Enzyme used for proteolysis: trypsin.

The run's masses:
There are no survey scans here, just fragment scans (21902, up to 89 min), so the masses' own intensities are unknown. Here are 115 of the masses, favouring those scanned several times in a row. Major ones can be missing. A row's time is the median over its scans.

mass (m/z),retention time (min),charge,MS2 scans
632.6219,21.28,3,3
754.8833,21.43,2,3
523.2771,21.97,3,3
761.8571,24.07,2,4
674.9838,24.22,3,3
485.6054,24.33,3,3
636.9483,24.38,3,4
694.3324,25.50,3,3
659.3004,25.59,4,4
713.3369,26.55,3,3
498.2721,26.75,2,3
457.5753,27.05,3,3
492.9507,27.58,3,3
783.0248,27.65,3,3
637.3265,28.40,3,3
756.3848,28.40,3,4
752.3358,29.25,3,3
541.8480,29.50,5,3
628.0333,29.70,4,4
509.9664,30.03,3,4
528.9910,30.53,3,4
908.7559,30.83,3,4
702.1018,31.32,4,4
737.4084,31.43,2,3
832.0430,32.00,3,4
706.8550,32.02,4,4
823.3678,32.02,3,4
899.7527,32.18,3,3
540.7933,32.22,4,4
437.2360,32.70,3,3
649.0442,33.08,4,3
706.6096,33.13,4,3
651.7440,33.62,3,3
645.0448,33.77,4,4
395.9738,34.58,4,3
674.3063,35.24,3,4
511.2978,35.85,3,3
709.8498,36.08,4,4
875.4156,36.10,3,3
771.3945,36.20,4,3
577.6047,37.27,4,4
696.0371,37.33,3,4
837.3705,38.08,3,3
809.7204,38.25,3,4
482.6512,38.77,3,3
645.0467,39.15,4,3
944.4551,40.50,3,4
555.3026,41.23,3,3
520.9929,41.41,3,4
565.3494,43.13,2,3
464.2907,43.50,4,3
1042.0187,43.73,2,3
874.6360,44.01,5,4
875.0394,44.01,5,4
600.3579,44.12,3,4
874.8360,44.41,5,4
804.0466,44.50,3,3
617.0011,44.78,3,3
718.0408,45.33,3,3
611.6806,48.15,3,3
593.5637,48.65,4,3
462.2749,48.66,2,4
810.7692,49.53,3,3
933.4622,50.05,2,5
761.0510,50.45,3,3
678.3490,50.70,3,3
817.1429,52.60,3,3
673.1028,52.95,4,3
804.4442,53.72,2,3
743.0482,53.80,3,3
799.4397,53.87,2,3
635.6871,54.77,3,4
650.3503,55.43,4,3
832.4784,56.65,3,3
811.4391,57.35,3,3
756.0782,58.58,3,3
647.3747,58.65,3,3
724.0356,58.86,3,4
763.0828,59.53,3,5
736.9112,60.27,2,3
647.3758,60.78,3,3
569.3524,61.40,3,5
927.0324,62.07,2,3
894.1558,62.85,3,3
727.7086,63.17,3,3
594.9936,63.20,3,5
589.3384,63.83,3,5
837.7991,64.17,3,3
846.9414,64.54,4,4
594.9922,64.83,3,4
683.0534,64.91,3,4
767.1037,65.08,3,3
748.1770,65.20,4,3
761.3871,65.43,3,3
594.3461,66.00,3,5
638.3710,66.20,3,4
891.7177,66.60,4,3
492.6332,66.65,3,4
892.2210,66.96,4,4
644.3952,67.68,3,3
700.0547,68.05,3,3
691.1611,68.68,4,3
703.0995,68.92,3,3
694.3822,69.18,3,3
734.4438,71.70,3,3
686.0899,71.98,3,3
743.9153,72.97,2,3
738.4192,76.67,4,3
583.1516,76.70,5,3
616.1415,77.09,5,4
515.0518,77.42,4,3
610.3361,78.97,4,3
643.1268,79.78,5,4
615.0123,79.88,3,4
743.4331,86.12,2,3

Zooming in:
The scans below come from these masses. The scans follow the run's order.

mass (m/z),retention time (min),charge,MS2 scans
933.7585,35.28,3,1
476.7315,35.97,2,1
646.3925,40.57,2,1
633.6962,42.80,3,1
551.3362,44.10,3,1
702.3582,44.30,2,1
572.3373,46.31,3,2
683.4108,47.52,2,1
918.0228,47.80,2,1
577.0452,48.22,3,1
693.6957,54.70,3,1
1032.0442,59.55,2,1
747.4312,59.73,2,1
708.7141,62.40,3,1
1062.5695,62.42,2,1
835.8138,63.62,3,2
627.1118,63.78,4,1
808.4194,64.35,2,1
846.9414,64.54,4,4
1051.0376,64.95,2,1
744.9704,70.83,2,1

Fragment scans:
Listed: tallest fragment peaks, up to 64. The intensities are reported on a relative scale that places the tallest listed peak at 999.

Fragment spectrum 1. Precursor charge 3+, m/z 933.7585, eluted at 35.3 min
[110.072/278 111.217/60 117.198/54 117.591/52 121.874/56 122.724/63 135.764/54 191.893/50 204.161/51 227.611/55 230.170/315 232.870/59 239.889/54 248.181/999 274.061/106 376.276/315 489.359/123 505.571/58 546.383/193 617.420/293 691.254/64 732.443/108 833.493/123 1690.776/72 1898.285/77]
Assigned peaks: no ion series assigned
Peptide call: unknown

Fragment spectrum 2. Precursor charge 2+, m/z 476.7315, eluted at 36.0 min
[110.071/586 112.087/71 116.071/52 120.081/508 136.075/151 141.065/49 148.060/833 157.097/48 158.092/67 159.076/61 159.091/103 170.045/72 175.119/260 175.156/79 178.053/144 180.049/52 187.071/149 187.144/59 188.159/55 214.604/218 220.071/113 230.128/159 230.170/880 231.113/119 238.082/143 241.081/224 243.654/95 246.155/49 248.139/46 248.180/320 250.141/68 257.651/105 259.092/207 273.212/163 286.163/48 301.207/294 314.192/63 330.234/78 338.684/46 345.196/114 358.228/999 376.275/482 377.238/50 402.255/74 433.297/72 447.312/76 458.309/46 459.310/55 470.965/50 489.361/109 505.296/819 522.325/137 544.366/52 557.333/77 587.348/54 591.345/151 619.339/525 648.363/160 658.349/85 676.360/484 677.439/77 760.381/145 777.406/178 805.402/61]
Assigned peaks:
ion	m/z
y1	148.060
b1	301.207
b2	358.228
b3	505.296
b4	619.339
b5	676.360
b6	805.402
y2-H2O	259.092
b5-H2O	658.349
a1	273.212
a2	330.234
a4	591.345
a5	648.363
a6	777.406
int(GE-CO)	159.076
int(GE)	187.071
immonium F	120.081
intact tag	230.170
Peptide call: (tmt)-AGFNGEE 85%

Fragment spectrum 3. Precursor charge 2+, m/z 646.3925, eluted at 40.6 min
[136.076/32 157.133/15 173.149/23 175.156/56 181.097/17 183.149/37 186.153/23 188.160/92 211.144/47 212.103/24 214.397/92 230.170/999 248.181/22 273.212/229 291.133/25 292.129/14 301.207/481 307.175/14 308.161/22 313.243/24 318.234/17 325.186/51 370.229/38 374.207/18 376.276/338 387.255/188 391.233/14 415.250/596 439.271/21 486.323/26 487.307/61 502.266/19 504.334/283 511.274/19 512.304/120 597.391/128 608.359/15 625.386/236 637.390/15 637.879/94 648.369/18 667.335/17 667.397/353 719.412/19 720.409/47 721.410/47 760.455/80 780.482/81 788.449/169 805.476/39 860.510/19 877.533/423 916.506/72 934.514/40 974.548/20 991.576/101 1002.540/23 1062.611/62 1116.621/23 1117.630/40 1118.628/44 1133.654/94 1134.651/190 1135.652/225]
Assigned peaks:
ion	m/z
y1	376.276
y2	504.334
y3	667.397
y4	780.482
y5	877.533
y5^2	439.271
y6	991.576
b1	301.207
b2	415.250
b3	512.304
b4	625.386
b5	788.449
b6	916.506
y2-H2O	486.323
y2-NH3	487.307
y5-NH3	860.510
y6-NH3	974.548
b4-NH3	608.359
a1	273.212
a2	387.255
a4	597.391
a5	760.455
precursor-H2O^2	637.390
precursor-NH3^2	637.879
int(PL-CO)	183.149
int(PL)	211.144
int(NP)	212.103
int(YQ)	292.129
int(NPL)	325.186
int(PLY)	374.207
int(PLYQ)	502.266
immonium Y	136.076
intact tag	230.170
Peptide call: (tmt)-ANPLYQK(tmt) 99%

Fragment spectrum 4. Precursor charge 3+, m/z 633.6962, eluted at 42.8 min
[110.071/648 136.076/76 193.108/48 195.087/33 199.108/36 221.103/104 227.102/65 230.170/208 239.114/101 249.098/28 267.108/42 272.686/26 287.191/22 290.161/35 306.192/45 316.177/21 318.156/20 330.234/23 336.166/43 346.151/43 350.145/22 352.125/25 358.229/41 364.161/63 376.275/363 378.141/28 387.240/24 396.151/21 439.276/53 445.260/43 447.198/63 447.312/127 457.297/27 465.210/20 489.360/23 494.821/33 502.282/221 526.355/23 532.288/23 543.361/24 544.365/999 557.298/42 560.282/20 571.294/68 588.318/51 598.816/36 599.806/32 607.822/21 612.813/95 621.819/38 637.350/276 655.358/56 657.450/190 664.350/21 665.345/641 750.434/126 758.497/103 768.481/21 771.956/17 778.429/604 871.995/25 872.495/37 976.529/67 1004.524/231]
Assigned peaks:
ion	m/z
y1	376.275
y2	447.312
y3	544.365
y3^2	272.686
y4	657.450
y5	758.497
b1	287.191
b2	358.229
b3	445.260
b4	502.282
b5	665.345
b6	778.429
b8	1004.524
b9^2	571.294
b10^2	621.819
y3-H2O	526.355
y6-H2O^2	439.276
b10-H2O^2	612.813
a2	330.234
a5	637.350
a6	750.434
a8	976.529
int(PE-CO)	199.108
int(HT-H2O)	221.103
int(PE)	227.102
int(HT)	239.114
int(EH-H2O)	249.098
int(EH)	267.108
int(PEH-H2O)	346.151
int(PEH)	364.161
int(PEHT)	465.210
immonium H	110.071
immonium Y	136.076
intact tag	230.170
Peptide call: (tmt)-GASGYLPEHTLPAK(tmt) 99%

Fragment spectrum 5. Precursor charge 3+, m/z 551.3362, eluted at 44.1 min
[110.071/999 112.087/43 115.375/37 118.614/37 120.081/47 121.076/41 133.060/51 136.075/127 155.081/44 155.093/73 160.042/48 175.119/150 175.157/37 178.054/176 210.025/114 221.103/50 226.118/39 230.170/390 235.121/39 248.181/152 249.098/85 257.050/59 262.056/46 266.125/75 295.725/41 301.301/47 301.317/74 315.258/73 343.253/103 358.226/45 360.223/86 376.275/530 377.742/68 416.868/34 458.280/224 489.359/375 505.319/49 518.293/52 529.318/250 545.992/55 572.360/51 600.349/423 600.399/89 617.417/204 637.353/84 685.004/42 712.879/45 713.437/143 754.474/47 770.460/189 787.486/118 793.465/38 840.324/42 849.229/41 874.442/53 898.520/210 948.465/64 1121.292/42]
Assigned peaks:
ion	m/z
y1	376.275
y2	489.359
y3	617.417
y4	754.474
y4^2	377.742
b1	343.253
b2	458.280
b3	529.318
b4	600.349
b5	713.437
b6	770.460
b7	898.520
b8^2	518.293
a1	315.258
a4	572.360
int(QH)	266.125
immonium H	110.071
intact tag	230.170
Peptide call: (tmt)-LDAALGQHQIK(tmt) 99%

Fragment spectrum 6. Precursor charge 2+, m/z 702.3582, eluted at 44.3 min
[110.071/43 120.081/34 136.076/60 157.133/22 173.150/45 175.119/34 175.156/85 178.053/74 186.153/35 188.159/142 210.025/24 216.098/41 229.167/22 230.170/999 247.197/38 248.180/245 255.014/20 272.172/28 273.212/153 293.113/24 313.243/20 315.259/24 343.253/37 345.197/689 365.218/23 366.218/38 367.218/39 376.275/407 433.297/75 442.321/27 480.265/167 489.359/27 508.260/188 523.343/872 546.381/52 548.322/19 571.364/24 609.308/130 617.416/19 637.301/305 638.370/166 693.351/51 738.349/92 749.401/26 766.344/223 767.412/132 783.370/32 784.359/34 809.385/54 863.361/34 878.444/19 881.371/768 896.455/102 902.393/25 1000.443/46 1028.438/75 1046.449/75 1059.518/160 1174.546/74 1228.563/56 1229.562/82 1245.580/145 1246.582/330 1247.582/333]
Assigned peaks:
ion	m/z
y1	376.275
y2	523.343
y3	638.370
y4	767.412
y5	896.455
y6	1059.518
b1	345.197
b2	508.260
b3	637.301
b4	766.344
b5	881.371
b6	1028.438
y4-H2O	749.401
y5-H2O	878.444
b5-H2O	863.361
a2	480.265
a3	609.308
a4	738.349
a6	1000.443
precursor-H2O^2	693.351
int(YE)	293.113
immonium F	120.081
immonium Y	136.076
intact tag	230.170
Peptide call: (tmt)-DYEEDFK(tmt) 99%

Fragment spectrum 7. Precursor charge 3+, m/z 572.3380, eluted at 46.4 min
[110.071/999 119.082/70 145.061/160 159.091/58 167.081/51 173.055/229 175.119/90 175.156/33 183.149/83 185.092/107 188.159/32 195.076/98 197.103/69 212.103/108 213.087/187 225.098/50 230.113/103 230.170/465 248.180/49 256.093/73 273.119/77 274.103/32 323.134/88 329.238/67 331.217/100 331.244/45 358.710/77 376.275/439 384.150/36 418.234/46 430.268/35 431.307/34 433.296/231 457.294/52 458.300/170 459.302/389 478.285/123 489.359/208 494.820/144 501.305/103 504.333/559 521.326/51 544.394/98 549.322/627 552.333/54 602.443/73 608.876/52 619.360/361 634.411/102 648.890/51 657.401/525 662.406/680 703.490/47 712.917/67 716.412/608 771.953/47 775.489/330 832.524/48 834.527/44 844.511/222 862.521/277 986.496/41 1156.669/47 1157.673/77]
Assigned peaks:
ion	m/z
y1	376.275
y2	433.296
y3	504.333
y4	619.360
y5	716.412
y5^2	358.710
b1	331.217
b2	478.285
b3	549.322
b4	662.406
b5	775.489
b6	862.521
y6-H2O^2	418.234
b6-H2O	844.511
a3	521.326
a4	634.411
a6	834.527
int(PD-CO)	185.092
int(SH-CO)	197.103
int(PD)	213.087
int(SH)	225.098
immonium H	110.071
intact tag	230.170
Peptide call: (tmt)-TFAIISHPDAGK(tmt) 90%

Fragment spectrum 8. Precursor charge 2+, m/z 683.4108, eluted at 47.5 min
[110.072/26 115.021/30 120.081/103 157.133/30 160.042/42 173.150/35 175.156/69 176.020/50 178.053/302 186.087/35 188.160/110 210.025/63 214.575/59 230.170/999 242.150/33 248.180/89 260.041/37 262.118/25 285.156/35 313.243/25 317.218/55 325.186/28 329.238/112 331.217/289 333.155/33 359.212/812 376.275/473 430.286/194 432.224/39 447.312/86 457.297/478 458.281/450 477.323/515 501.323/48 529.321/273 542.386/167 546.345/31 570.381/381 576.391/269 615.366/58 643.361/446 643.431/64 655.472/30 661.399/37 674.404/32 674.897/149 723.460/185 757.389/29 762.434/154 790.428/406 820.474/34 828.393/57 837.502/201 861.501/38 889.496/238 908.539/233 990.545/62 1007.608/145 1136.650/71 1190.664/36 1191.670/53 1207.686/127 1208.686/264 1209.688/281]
Assigned peaks:
ion	m/z
y1	376.275
y2	477.323
y3	576.391
y4	723.460
y5	837.502
y6	908.539
y7	1007.608
b1	359.212
b2	458.281
b3	529.321
b4	643.361
b5	790.428
b6	889.496
b7	990.545
y5-NH3	820.474
a1	331.217
a2	430.286
a3	501.323
a4	615.366
a5	762.434
a6	861.501
precursor-H2O^2	674.404
precursor-NH3^2	674.897
int(AN)	186.087
int(NF)	262.118
int(VAN)	285.156
int(ANF)	333.155
int(VANF)	432.224
immonium F	120.081
intact tag	230.170
Peptide call: (tmt)-EVANFVTK(tmt) 99%

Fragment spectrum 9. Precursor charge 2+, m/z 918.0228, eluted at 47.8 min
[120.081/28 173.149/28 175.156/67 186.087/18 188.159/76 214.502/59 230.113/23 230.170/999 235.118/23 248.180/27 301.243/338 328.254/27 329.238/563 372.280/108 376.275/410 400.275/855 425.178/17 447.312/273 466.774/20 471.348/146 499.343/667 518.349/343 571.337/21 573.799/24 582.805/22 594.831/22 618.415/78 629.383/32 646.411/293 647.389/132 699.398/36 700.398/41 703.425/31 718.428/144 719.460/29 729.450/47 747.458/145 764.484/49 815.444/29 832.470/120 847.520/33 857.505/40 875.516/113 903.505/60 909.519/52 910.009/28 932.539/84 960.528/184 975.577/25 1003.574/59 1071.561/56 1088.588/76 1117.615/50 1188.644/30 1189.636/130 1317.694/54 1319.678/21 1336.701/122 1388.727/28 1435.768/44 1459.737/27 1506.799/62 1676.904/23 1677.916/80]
Assigned peaks:
ion	m/z
y1	376.275
y2	447.312
y3	518.349
y4	647.389
y5	718.428
y6	832.470
y7	903.505
y8	960.528
y9	1088.588
y10	1189.636
y11	1336.701
y12	1435.768
y13	1506.799
b1	329.238
b2	400.275
b3	499.343
b4	646.411
b5	747.458
b6	875.516
b7	932.539
b8	1003.574
b9	1117.615
b10	1188.644
b11	1317.694
b12	1388.727
y4-H2O	629.383
y6-NH3	815.444
y9-NH3	1071.561
y11-NH3	1319.678
b5-H2O	729.450
b6-H2O	857.505
a1	301.243
a2	372.280
a3	471.348
a4	618.415
a5	719.460
a6	847.520
a8	975.577
int(QG)	186.087
int(TQ)	230.113
immonium F	120.081
intact tag	230.170
Peptide call: (tmt)-VAVFTQGANAEAAK(tmt) 99%

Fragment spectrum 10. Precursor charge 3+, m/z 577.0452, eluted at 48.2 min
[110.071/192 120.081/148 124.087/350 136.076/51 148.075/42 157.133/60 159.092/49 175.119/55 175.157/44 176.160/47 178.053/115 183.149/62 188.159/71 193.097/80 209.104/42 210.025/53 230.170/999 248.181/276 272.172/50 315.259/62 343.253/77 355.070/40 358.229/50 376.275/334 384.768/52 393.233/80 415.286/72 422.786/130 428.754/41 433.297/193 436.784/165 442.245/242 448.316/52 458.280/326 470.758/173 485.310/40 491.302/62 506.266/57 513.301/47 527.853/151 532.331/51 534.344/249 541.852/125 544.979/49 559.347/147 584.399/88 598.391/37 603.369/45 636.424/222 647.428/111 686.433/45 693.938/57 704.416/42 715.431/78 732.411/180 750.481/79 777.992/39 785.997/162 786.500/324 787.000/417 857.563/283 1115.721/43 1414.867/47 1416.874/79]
Assigned peaks:
ion	m/z
y1	376.275
y2	433.297
y3	534.344
y4	647.428
y6	857.563
y8^2	636.424
y9^2	693.938
b1	343.253
b2	458.280
b4^2	436.784
b5^2	485.310
b6^2	541.852
b7^2	598.391
y2-H2O	415.286
a1	315.259
intact tag	230.170
Peptide call: (tmt)-LDGK(tmt)PLLTGK(tmt) 99%

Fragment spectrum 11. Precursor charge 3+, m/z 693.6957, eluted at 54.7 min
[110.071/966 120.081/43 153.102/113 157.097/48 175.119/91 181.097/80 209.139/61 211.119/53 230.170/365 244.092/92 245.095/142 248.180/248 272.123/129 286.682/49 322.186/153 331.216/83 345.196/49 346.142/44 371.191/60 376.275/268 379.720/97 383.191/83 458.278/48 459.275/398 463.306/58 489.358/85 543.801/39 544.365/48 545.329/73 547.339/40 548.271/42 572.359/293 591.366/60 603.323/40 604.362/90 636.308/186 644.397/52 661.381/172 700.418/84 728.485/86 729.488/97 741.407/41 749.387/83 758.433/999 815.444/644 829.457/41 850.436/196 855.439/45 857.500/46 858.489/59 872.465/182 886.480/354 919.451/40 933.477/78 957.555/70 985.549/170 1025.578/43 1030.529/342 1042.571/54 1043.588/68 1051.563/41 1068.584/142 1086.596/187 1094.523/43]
Assigned peaks:
ion	m/z
y1	175.119
y2	322.186
y5	636.308
y6	749.387
y7	850.436
y9	1094.523
b1	331.216
b2	459.275
b3	572.359
b4	700.418
b5	815.444
b6	886.480
b7	985.549
y8-CH4SO	933.477
y9-CH4SO	1030.529
a3	544.365
a6	858.489
a7	957.555
int(PM(ox)T)	346.142
int(DAVP)	383.191
immonium F	120.081
intact tag	230.170
Peptide call: (tmt)-TQLQDAVPM(ox)TLGQEFR 99%

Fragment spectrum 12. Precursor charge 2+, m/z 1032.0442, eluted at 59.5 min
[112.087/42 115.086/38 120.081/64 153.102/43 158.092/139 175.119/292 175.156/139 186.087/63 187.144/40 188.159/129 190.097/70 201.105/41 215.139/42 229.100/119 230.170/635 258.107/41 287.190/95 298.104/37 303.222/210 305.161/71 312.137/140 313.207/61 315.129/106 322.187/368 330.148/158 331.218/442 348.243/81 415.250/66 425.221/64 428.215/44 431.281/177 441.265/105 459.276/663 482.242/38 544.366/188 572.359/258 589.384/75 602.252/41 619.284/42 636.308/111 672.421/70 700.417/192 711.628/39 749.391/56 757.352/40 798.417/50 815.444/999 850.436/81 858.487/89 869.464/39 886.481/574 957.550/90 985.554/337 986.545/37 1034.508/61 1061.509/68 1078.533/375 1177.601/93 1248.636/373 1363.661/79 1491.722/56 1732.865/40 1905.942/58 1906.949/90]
Against scan 11, the neutral mass is about 15.99 Da lighter. Recurring here: that scan's b5, b6, b7, y1, y2, y5, y6 and y7. Moved by the same mass: scan 11's y9 to 1078.533.
Assigned peaks:
ion	m/z
y1	175.119
y2	322.187
y5	636.308
y6	749.391
y7	850.436
y9	1078.533
y10	1177.601
y11	1248.636
y12	1363.661
y13	1491.722
y15	1732.865
b1	331.218
b2	459.276
b3	572.359
b4	700.417
b5	815.444
b6	886.481
b7	985.554
y1-NH3	158.092
y2-NH3	305.161
y5-NH3	619.284
y8-H2O^2	482.242
y9-NH3	1061.509
b2-H2O	441.265
b5-NH3	798.417
a1	303.222
a2	431.281
a3	544.366
a4	672.421
a6	858.487
a7	957.550
int(GQ)	186.087
int(TL-CO)	187.144
int(PM-CO)	201.105
int(TL)	215.139
int(PM)	229.100
int(QE)	258.107
int(PMT-H2O)	312.137
int(QDA)	315.129
int(PMT)	330.148
int(LQDA)	428.215
immonium R-NH3	112.087
immonium F	120.081
intact tag	230.170
Peptide call: (tmt)-TQLQDAVPMTLGQEFR 99%

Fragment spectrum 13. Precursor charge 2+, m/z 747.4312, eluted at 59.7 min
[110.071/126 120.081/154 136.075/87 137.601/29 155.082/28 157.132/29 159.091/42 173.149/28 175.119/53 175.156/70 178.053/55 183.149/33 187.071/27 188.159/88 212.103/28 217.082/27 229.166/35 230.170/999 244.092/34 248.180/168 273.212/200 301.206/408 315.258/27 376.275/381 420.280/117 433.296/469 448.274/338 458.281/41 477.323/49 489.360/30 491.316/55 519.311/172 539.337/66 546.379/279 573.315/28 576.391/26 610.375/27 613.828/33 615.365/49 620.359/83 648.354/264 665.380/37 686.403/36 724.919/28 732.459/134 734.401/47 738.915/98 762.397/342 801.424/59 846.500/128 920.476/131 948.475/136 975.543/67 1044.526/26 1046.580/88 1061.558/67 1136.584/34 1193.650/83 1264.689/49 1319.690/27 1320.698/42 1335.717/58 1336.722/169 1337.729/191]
Assigned peaks:
ion	m/z
y1	376.275
y2	433.296
y3	546.379
y4	732.459
y5	846.500
y6	975.543
y7	1046.580
y8	1193.650
b1	301.206
b2	448.274
b3	519.311
b4	648.354
b5	762.397
b6	948.475
b7	1061.558
b7-NH3	1044.526
a1	273.212
a2	420.280
a3	491.316
a4	620.359
a5	734.401
a6	920.476
precursor-NH3^2	738.915
int(EN)	244.092
immonium F	120.081
immonium W	159.091
intact tag	230.170
Peptide call: (tmt)-AFAENWLGK(tmt) 99%

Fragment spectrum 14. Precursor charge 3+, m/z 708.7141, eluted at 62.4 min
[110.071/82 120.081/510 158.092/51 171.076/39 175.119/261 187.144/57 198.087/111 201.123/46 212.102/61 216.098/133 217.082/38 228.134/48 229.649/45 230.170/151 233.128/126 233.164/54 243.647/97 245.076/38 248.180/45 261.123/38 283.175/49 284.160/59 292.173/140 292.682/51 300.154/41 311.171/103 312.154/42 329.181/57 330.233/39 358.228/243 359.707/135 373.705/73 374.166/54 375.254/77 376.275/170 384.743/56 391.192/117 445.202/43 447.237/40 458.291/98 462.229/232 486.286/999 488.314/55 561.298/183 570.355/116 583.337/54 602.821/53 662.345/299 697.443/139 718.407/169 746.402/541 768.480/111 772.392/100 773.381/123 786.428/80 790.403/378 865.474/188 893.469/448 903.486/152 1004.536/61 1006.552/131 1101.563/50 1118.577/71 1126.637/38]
Assigned peaks:
ion	m/z
y1	175.119
y3	391.192
y4	462.229
y5	561.298
y6	662.345
y7	790.403
y8	903.486
y9	1004.536
y10	1118.577
b1	358.228
b2	486.286
b3	583.337
b4	746.402
b5	893.469
b6	1006.552
y1-NH3	158.092
y3-NH3	374.166
y4-NH3	445.202
y7-H2O	772.392
y7-NH3	773.381
a1	330.233
a2	458.291
a4	718.407
a5	865.474
int(NT-H2O)	198.087
int(TV)	201.123
int(NT)	216.098
int(SE)	217.082
int(LN)	228.134
int(PY-CO)	233.128
int(PY)	261.123
int(LNT-H2O)	311.171
int(LNT)	329.181
immonium F	120.081
intact tag	230.170
Peptide call: (tmt)-QQPYFLNTLQTVASER 99%
Probably mixed in: (tmt)-GSLPIALDEVITDGHK(tmt), 3+, precursor 708.41. Ions: y1 376.275, y3 570.355, b5 697.443, b6 768.480, y5 786.428

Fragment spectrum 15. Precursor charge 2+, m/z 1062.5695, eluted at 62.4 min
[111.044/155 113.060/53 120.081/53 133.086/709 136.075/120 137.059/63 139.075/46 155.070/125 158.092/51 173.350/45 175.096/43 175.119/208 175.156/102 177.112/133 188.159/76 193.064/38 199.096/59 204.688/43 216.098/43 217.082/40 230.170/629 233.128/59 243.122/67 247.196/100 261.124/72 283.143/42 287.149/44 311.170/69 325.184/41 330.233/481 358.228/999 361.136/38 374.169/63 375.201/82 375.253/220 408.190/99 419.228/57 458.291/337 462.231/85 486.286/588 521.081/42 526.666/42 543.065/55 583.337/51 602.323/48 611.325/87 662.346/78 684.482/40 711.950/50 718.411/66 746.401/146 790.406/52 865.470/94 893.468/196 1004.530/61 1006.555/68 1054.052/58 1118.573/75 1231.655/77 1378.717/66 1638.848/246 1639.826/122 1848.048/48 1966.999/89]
Same neutral mass as scan 14, in a different charge state and at about the same time. Shared peaks include scan 14's b5, b6, y1, y4, y6, y7, y9 and y10.
Assigned peaks:
ion	m/z
y1	175.119
y4	462.231
y6	662.346
y7	790.406
y9	1004.530
y10	1118.573
y11	1231.655
y12	1378.717
y14	1638.848
b1	358.228
b2	486.286
b3	583.337
b4	746.401
b5	893.468
b6	1006.555
y1-NH3	158.092
y3-NH3	374.169
a1	330.233
a2	458.291
a4	718.411
a5	865.470
precursor-NH3^2	1054.052
int(NT)	216.098
int(SE)	217.082
int(PY-CO)	233.128
int(PY)	261.124
int(FLN)	375.201
int(PYF)	408.190
immonium F	120.081
immonium Y	136.075
intact tag	230.170
Peptide call: (tmt)-QQPYFLNTLQTVASER 99%

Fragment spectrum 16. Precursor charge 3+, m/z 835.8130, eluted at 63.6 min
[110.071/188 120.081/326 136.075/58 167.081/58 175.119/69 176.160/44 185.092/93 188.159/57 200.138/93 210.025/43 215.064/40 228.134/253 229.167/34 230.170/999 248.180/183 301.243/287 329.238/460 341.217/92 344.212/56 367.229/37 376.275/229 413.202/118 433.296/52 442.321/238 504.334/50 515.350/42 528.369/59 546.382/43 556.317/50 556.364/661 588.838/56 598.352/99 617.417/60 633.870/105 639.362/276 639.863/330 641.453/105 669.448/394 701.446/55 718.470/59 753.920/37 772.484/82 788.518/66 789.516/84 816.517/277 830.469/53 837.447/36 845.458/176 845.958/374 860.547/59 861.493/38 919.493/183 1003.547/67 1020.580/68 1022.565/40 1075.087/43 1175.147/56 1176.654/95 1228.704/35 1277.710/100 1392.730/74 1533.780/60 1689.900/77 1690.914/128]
Assigned peaks:
ion	m/z
y1	376.275
y4	718.470
y5	789.516
y6	860.547
y7	1020.580
y9	1176.654
y9^2	588.838
y10	1277.710
y10^2	639.362
y11	1392.730
y14	1689.900
y14^2	845.458
b1	329.238
b2	442.321
b3	556.364
b4	669.448
b5	816.517
b9	1228.704
y2-NH3	515.350
y4-NH3	701.446
y5-NH3	772.484
y7-NH3	1003.547
a1	301.243
a3	528.369
a4	641.453
a5	788.518
int(PS-H2O)	167.081
int(PS)	185.092
int(LN-CO)	200.138
int(LN)	228.134
int(LNI)	341.217
int(PSID)	413.202
immonium F	120.081
intact tag	230.170
y10^2 isotope	639.863
y14 isotope	1690.914
Peptide call: (tmt)-VLNIFPSIDTGVC(cam)AASVRK(tmt) 99%

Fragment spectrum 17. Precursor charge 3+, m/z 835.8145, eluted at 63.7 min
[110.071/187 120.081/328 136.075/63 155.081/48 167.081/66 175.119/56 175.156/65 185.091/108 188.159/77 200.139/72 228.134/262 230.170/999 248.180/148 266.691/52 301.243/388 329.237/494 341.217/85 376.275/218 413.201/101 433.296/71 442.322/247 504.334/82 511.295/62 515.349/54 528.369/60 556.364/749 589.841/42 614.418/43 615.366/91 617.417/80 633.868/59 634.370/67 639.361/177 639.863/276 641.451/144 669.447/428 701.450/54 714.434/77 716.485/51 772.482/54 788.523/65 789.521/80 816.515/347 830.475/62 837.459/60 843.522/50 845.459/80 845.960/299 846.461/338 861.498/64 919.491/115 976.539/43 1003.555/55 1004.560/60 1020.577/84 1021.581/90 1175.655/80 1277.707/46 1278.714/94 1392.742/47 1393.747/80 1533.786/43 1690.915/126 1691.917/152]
The same precursor as scan 16 and at about the same time. Recurring here: that scan's b4, b5, y1, y7, y10, y10^2, y11 and y14^2.
Assigned peaks:
ion	m/z
y1	376.275
y2^2	266.691
y7	1020.577
y10	1277.707
y10^2	639.361
y11	1392.742
y14^2	845.459
b1	329.237
b2	442.322
b3	556.364
b4	669.447
b5	816.515
y2-NH3	515.349
y3-NH3	614.418
y4-NH3	701.450
y5-NH3	772.482
y6-NH3	843.522
y7-NH3	1003.555
a1	301.243
a3	528.369
a4	641.451
a5	788.523
int(PS-H2O)	167.081
int(PS)	185.091
int(LN-CO)	200.139
int(LN)	228.134
int(LNI)	341.217
int(PSID)	413.201
immonium F	120.081
intact tag	230.170
y10^2 isotope	639.863
y7-NH3 isotope	1004.560
y7 isotope	1021.581
Peptide call: (tmt)-VLNIFPSIDTGVC(cam)AASVRK(tmt) 99%

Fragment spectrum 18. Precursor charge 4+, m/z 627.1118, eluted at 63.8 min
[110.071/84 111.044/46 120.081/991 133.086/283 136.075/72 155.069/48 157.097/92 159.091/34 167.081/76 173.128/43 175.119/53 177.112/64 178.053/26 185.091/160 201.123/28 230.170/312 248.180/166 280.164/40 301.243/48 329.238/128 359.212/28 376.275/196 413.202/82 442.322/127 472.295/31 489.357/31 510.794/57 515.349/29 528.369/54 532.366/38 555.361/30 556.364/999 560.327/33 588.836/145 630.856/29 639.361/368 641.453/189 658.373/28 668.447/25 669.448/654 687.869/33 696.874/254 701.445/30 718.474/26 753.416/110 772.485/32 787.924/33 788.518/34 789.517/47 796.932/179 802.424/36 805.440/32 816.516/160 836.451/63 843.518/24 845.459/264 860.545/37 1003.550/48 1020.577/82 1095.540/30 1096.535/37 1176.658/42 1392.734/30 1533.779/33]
The same neutral mass as scan 16, in a different charge state and at about the same time. Shared peaks include scan 16's y5, y6, y7, y9, y9^2, y10^2, y11 and y14^2.
Assigned peaks:
ion	m/z
y1	376.275
y4	718.474
y5	789.517
y6	860.545
y7	1020.577
y7^2	510.794
y8^2	560.327
y9	1176.658
y9^2	588.836
y10^2	639.361
y11	1392.734
y11^2	696.874
y12^2	753.416
y13^2	796.932
y14^2	845.459
b1	329.238
b2	442.322
b3	556.364
b4	669.448
b5	816.516
y2-NH3	515.349
y4-NH3	701.445
y5-NH3	772.485
y6-NH3	843.518
y7-NH3	1003.550
y11-H2O^2	687.869
y13-H2O^2	787.924
y14-H2O^2	836.451
a1	301.243
a3	528.369
a4	641.453
a5	788.518
int(GV)	157.097
int(PS-H2O)	167.081
int(SI-CO)	173.128
int(PS)	185.091
int(SI)	201.123
int(PSID)	413.202
immonium F	120.081
intact tag	230.170
Peptide call: (tmt)-VLNIFPSIDTGVC(cam)AASVRK(tmt) 99%

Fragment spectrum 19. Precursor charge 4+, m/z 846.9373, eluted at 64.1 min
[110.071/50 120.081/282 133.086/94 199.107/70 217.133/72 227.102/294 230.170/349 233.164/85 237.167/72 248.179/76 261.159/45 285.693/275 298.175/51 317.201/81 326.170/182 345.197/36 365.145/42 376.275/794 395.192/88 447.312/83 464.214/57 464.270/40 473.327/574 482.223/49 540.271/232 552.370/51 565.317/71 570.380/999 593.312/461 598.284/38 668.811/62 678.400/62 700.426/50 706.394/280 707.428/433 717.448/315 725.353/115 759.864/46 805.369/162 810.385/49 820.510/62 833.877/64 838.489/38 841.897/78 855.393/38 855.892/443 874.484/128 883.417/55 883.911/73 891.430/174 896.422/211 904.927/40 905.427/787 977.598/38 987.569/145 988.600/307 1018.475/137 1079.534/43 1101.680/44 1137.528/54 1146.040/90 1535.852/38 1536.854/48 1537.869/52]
Assigned peaks:
ion	m/z
y1	376.275
y2	473.327
y2^2	237.167
y3	570.380
y3^2	285.693
y4	717.448
y6	977.598
b1	345.197
b5	1079.534
b5^2	540.271
b7^2	668.811
b8^2	725.353
b9^2	805.369
b10^2	855.892
b11^2	905.427
b13^2	1018.475
y3-H2O	552.370
y4-NH3	700.426
b11-H2O^2	896.422
b16-H2O^2	1146.040
a1	317.201
int(PE-CO)	199.107
int(PE)	227.102
int(FI-CO)	233.164
int(FI)	261.159
int(TVP)	298.175
int(VPE)	326.170
immonium F	120.081
intact tag	230.170
Peptide call: (tmt)-DC(cam)GC(cam)K(tmt)PC(cam)IC(cam)TVPEVSSVFIFPPK(tmt) 99%

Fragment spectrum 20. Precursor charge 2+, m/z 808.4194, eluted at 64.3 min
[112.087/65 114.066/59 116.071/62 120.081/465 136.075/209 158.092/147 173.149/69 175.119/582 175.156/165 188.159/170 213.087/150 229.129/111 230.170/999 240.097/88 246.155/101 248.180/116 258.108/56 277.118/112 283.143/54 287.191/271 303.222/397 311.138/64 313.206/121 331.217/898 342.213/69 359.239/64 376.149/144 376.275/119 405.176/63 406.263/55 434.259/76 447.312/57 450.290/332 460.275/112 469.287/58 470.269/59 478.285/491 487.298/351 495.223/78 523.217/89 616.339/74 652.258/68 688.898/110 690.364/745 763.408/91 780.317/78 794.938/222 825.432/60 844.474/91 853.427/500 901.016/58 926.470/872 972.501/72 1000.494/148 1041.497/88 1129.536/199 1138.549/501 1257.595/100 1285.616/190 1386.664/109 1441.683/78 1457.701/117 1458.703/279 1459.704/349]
Assigned peaks:
ion	m/z
y1	175.119
y2	246.155
y3	359.239
y4	487.298
y5	616.339
y6	763.408
y7	926.470
y8	1041.497
y9	1138.549
y10	1285.616
b1	331.217
b2	478.285
b4	690.364
b5	853.427
b6	1000.494
b7	1129.536
b8	1257.595
y1-NH3	158.092
y2-NH3	229.129
y3-NH3	342.213
y4-H2O	469.287
y4-NH3	470.269
b2-H2O	460.275
a1	303.222
a2	450.290
a5	825.432
a6	972.501
int(PD)	213.087
int(EQ-H2O)	240.097
int(EQ)	258.108
int(FE)	277.118
int(YF-CO)	283.143
int(YF)	311.138
int(PDY)	376.149
int(FEQ)	405.176
int(FPDY)	523.217
int(PDYFE)	652.258
int(PDYFEQ)	780.317
immonium R-NH3	112.087
immonium F	120.081
immonium Y	136.075
intact tag	230.170
Peptide call: (tmt)-TFPDYFEQLAR 99%

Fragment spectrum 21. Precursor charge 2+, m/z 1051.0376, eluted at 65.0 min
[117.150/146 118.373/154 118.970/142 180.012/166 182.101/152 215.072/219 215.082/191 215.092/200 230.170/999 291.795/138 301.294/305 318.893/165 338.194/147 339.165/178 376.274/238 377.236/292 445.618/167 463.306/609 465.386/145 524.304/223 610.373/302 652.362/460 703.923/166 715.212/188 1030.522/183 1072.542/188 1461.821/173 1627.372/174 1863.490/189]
Assigned peaks:
ion	m/z
y1	376.274
y2	463.306
y7	1072.542
b1	377.236
b2	524.304
b3	652.362
intact tag	230.170
Peptide call: (tmt)-FFQVYDPAYYDSK(tmt) 99%

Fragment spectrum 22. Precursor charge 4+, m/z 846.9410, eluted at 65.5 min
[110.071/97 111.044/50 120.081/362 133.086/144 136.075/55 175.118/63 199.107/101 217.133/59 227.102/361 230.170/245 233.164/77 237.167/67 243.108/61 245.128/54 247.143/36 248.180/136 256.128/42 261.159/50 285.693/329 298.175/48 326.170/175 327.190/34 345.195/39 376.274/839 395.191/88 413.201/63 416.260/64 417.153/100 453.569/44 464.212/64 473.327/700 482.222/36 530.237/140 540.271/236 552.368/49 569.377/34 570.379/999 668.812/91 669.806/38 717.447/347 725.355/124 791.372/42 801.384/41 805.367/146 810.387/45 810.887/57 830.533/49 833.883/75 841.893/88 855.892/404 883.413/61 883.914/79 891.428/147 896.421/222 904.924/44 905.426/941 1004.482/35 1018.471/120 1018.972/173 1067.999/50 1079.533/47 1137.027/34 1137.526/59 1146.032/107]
The same precursor as scan 19. The peaks in common include that scan's b11^2, b13^2, y1, y2, y2^2, y3, y3^2 and y4.
Assigned peaks:
ion	m/z
y1	376.274
y2	473.327
y2^2	237.167
y3	570.379
y3^2	285.693
y4	717.447
y5	830.533
b1	345.195
b5	1079.533
b5^2	540.271
b7^2	668.812
b8^2	725.355
b9^2	805.367
b10^2	855.892
b11^2	905.426
b13^2	1018.471
b14^2	1067.999
y3-H2O	552.368
b11-H2O^2	896.421
b16-H2O^2	1146.032
int(PE-CO)	199.107
int(FP-CO)	217.133
int(PE)	227.102
int(FI-CO)	233.164
int(FP)	245.128
int(VF)	247.143
int(FI)	261.159
int(TVP)	298.175
int(VPE)	326.170
int(PEVS)	413.201
immonium F	120.081
intact tag	230.170
b13^2 isotope	1018.972
Peptide call: (tmt)-DC(cam)GC(cam)K(tmt)PC(cam)IC(cam)TVPEVSSVFIFPPK(tmt) 99%

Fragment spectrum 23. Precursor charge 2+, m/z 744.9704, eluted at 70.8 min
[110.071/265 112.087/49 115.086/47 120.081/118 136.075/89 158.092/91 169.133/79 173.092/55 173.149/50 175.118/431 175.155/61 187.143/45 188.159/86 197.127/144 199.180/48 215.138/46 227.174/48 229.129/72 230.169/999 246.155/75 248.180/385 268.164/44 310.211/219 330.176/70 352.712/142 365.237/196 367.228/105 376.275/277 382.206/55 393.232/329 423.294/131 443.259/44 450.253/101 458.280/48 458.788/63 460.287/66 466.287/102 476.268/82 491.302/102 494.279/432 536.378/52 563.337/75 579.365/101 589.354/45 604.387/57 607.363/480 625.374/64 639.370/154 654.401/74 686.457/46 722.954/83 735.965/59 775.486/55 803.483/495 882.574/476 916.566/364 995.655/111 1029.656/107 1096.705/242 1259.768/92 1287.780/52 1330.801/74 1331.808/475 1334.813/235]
Assigned peaks:
ion	m/z
y1	175.118
y2	246.155
y4	460.287
y6	686.457
y8	882.574
y9	995.655
y10	1096.705
b1	393.232
b2	494.279
b3	607.363
b5	803.483
b6	916.566
b7	1029.656
y1-NH3	158.092
y2-NH3	229.129
y3-NH3	330.176
y4-NH3	443.259
b2-H2O	476.268
b3-H2O	589.354
a1	365.237
a2	466.287
a3	579.365
a5	775.486
precursor-H2O^2	735.965
int(PV-CO)	169.133
int(TA)	173.092
int(TL-CO)	187.143
int(PV)	197.127
int(LI-CO)	199.180
int(TL)	215.138
int(LI)	227.174
int(LPV)	310.211
int(LPVL)	423.294
int(PVLIL)	536.378
immonium R-NH3	112.087
immonium Y	136.075
intact tag	230.169
Peptide call: (tmt)-YTLPVLILTAR 99%

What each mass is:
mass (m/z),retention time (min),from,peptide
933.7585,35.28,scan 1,unassigned
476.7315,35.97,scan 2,(tmt)-AGFNGEE
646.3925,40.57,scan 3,(tmt)-ANPLYQK(tmt)
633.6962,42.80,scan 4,(tmt)-GASGYLPEHTLPAK(tmt)
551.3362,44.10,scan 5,(tmt)-LDAALGQHQIK(tmt)
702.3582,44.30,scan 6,(tmt)-DYEEDFK(tmt)
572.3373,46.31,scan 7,(tmt)-TFAIISHPDAGK(tmt)
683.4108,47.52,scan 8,(tmt)-EVANFVTK(tmt)
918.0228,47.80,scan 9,(tmt)-VAVFTQGANAEAAK(tmt)
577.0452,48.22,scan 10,(tmt)-LDGK(tmt)PLLTGK(tmt)
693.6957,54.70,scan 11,(tmt)-TQLQDAVPM(ox)TLGQEFR
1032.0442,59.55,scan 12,(tmt)-TQLQDAVPMTLGQEFR
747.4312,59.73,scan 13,(tmt)-AFAENWLGK(tmt)
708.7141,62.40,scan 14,(tmt)-QQPYFLNTLQTVASER
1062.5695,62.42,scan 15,(tmt)-QQPYFLNTLQTVASER
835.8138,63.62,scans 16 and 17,(tmt)-VLNIFPSIDTGVC(cam)AASVRK(tmt)
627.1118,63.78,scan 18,(tmt)-VLNIFPSIDTGVC(cam)AASVRK(tmt)
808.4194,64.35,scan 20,(tmt)-TFPDYFEQLAR
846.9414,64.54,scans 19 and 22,(tmt)-DC(cam)GC(cam)K(tmt)PC(cam)IC(cam)TVPEVSSVFIFPPK(tmt)
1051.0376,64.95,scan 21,(tmt)-FFQVYDPAYYDSK(tmt)
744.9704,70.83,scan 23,(tmt)-YTLPVLILTAR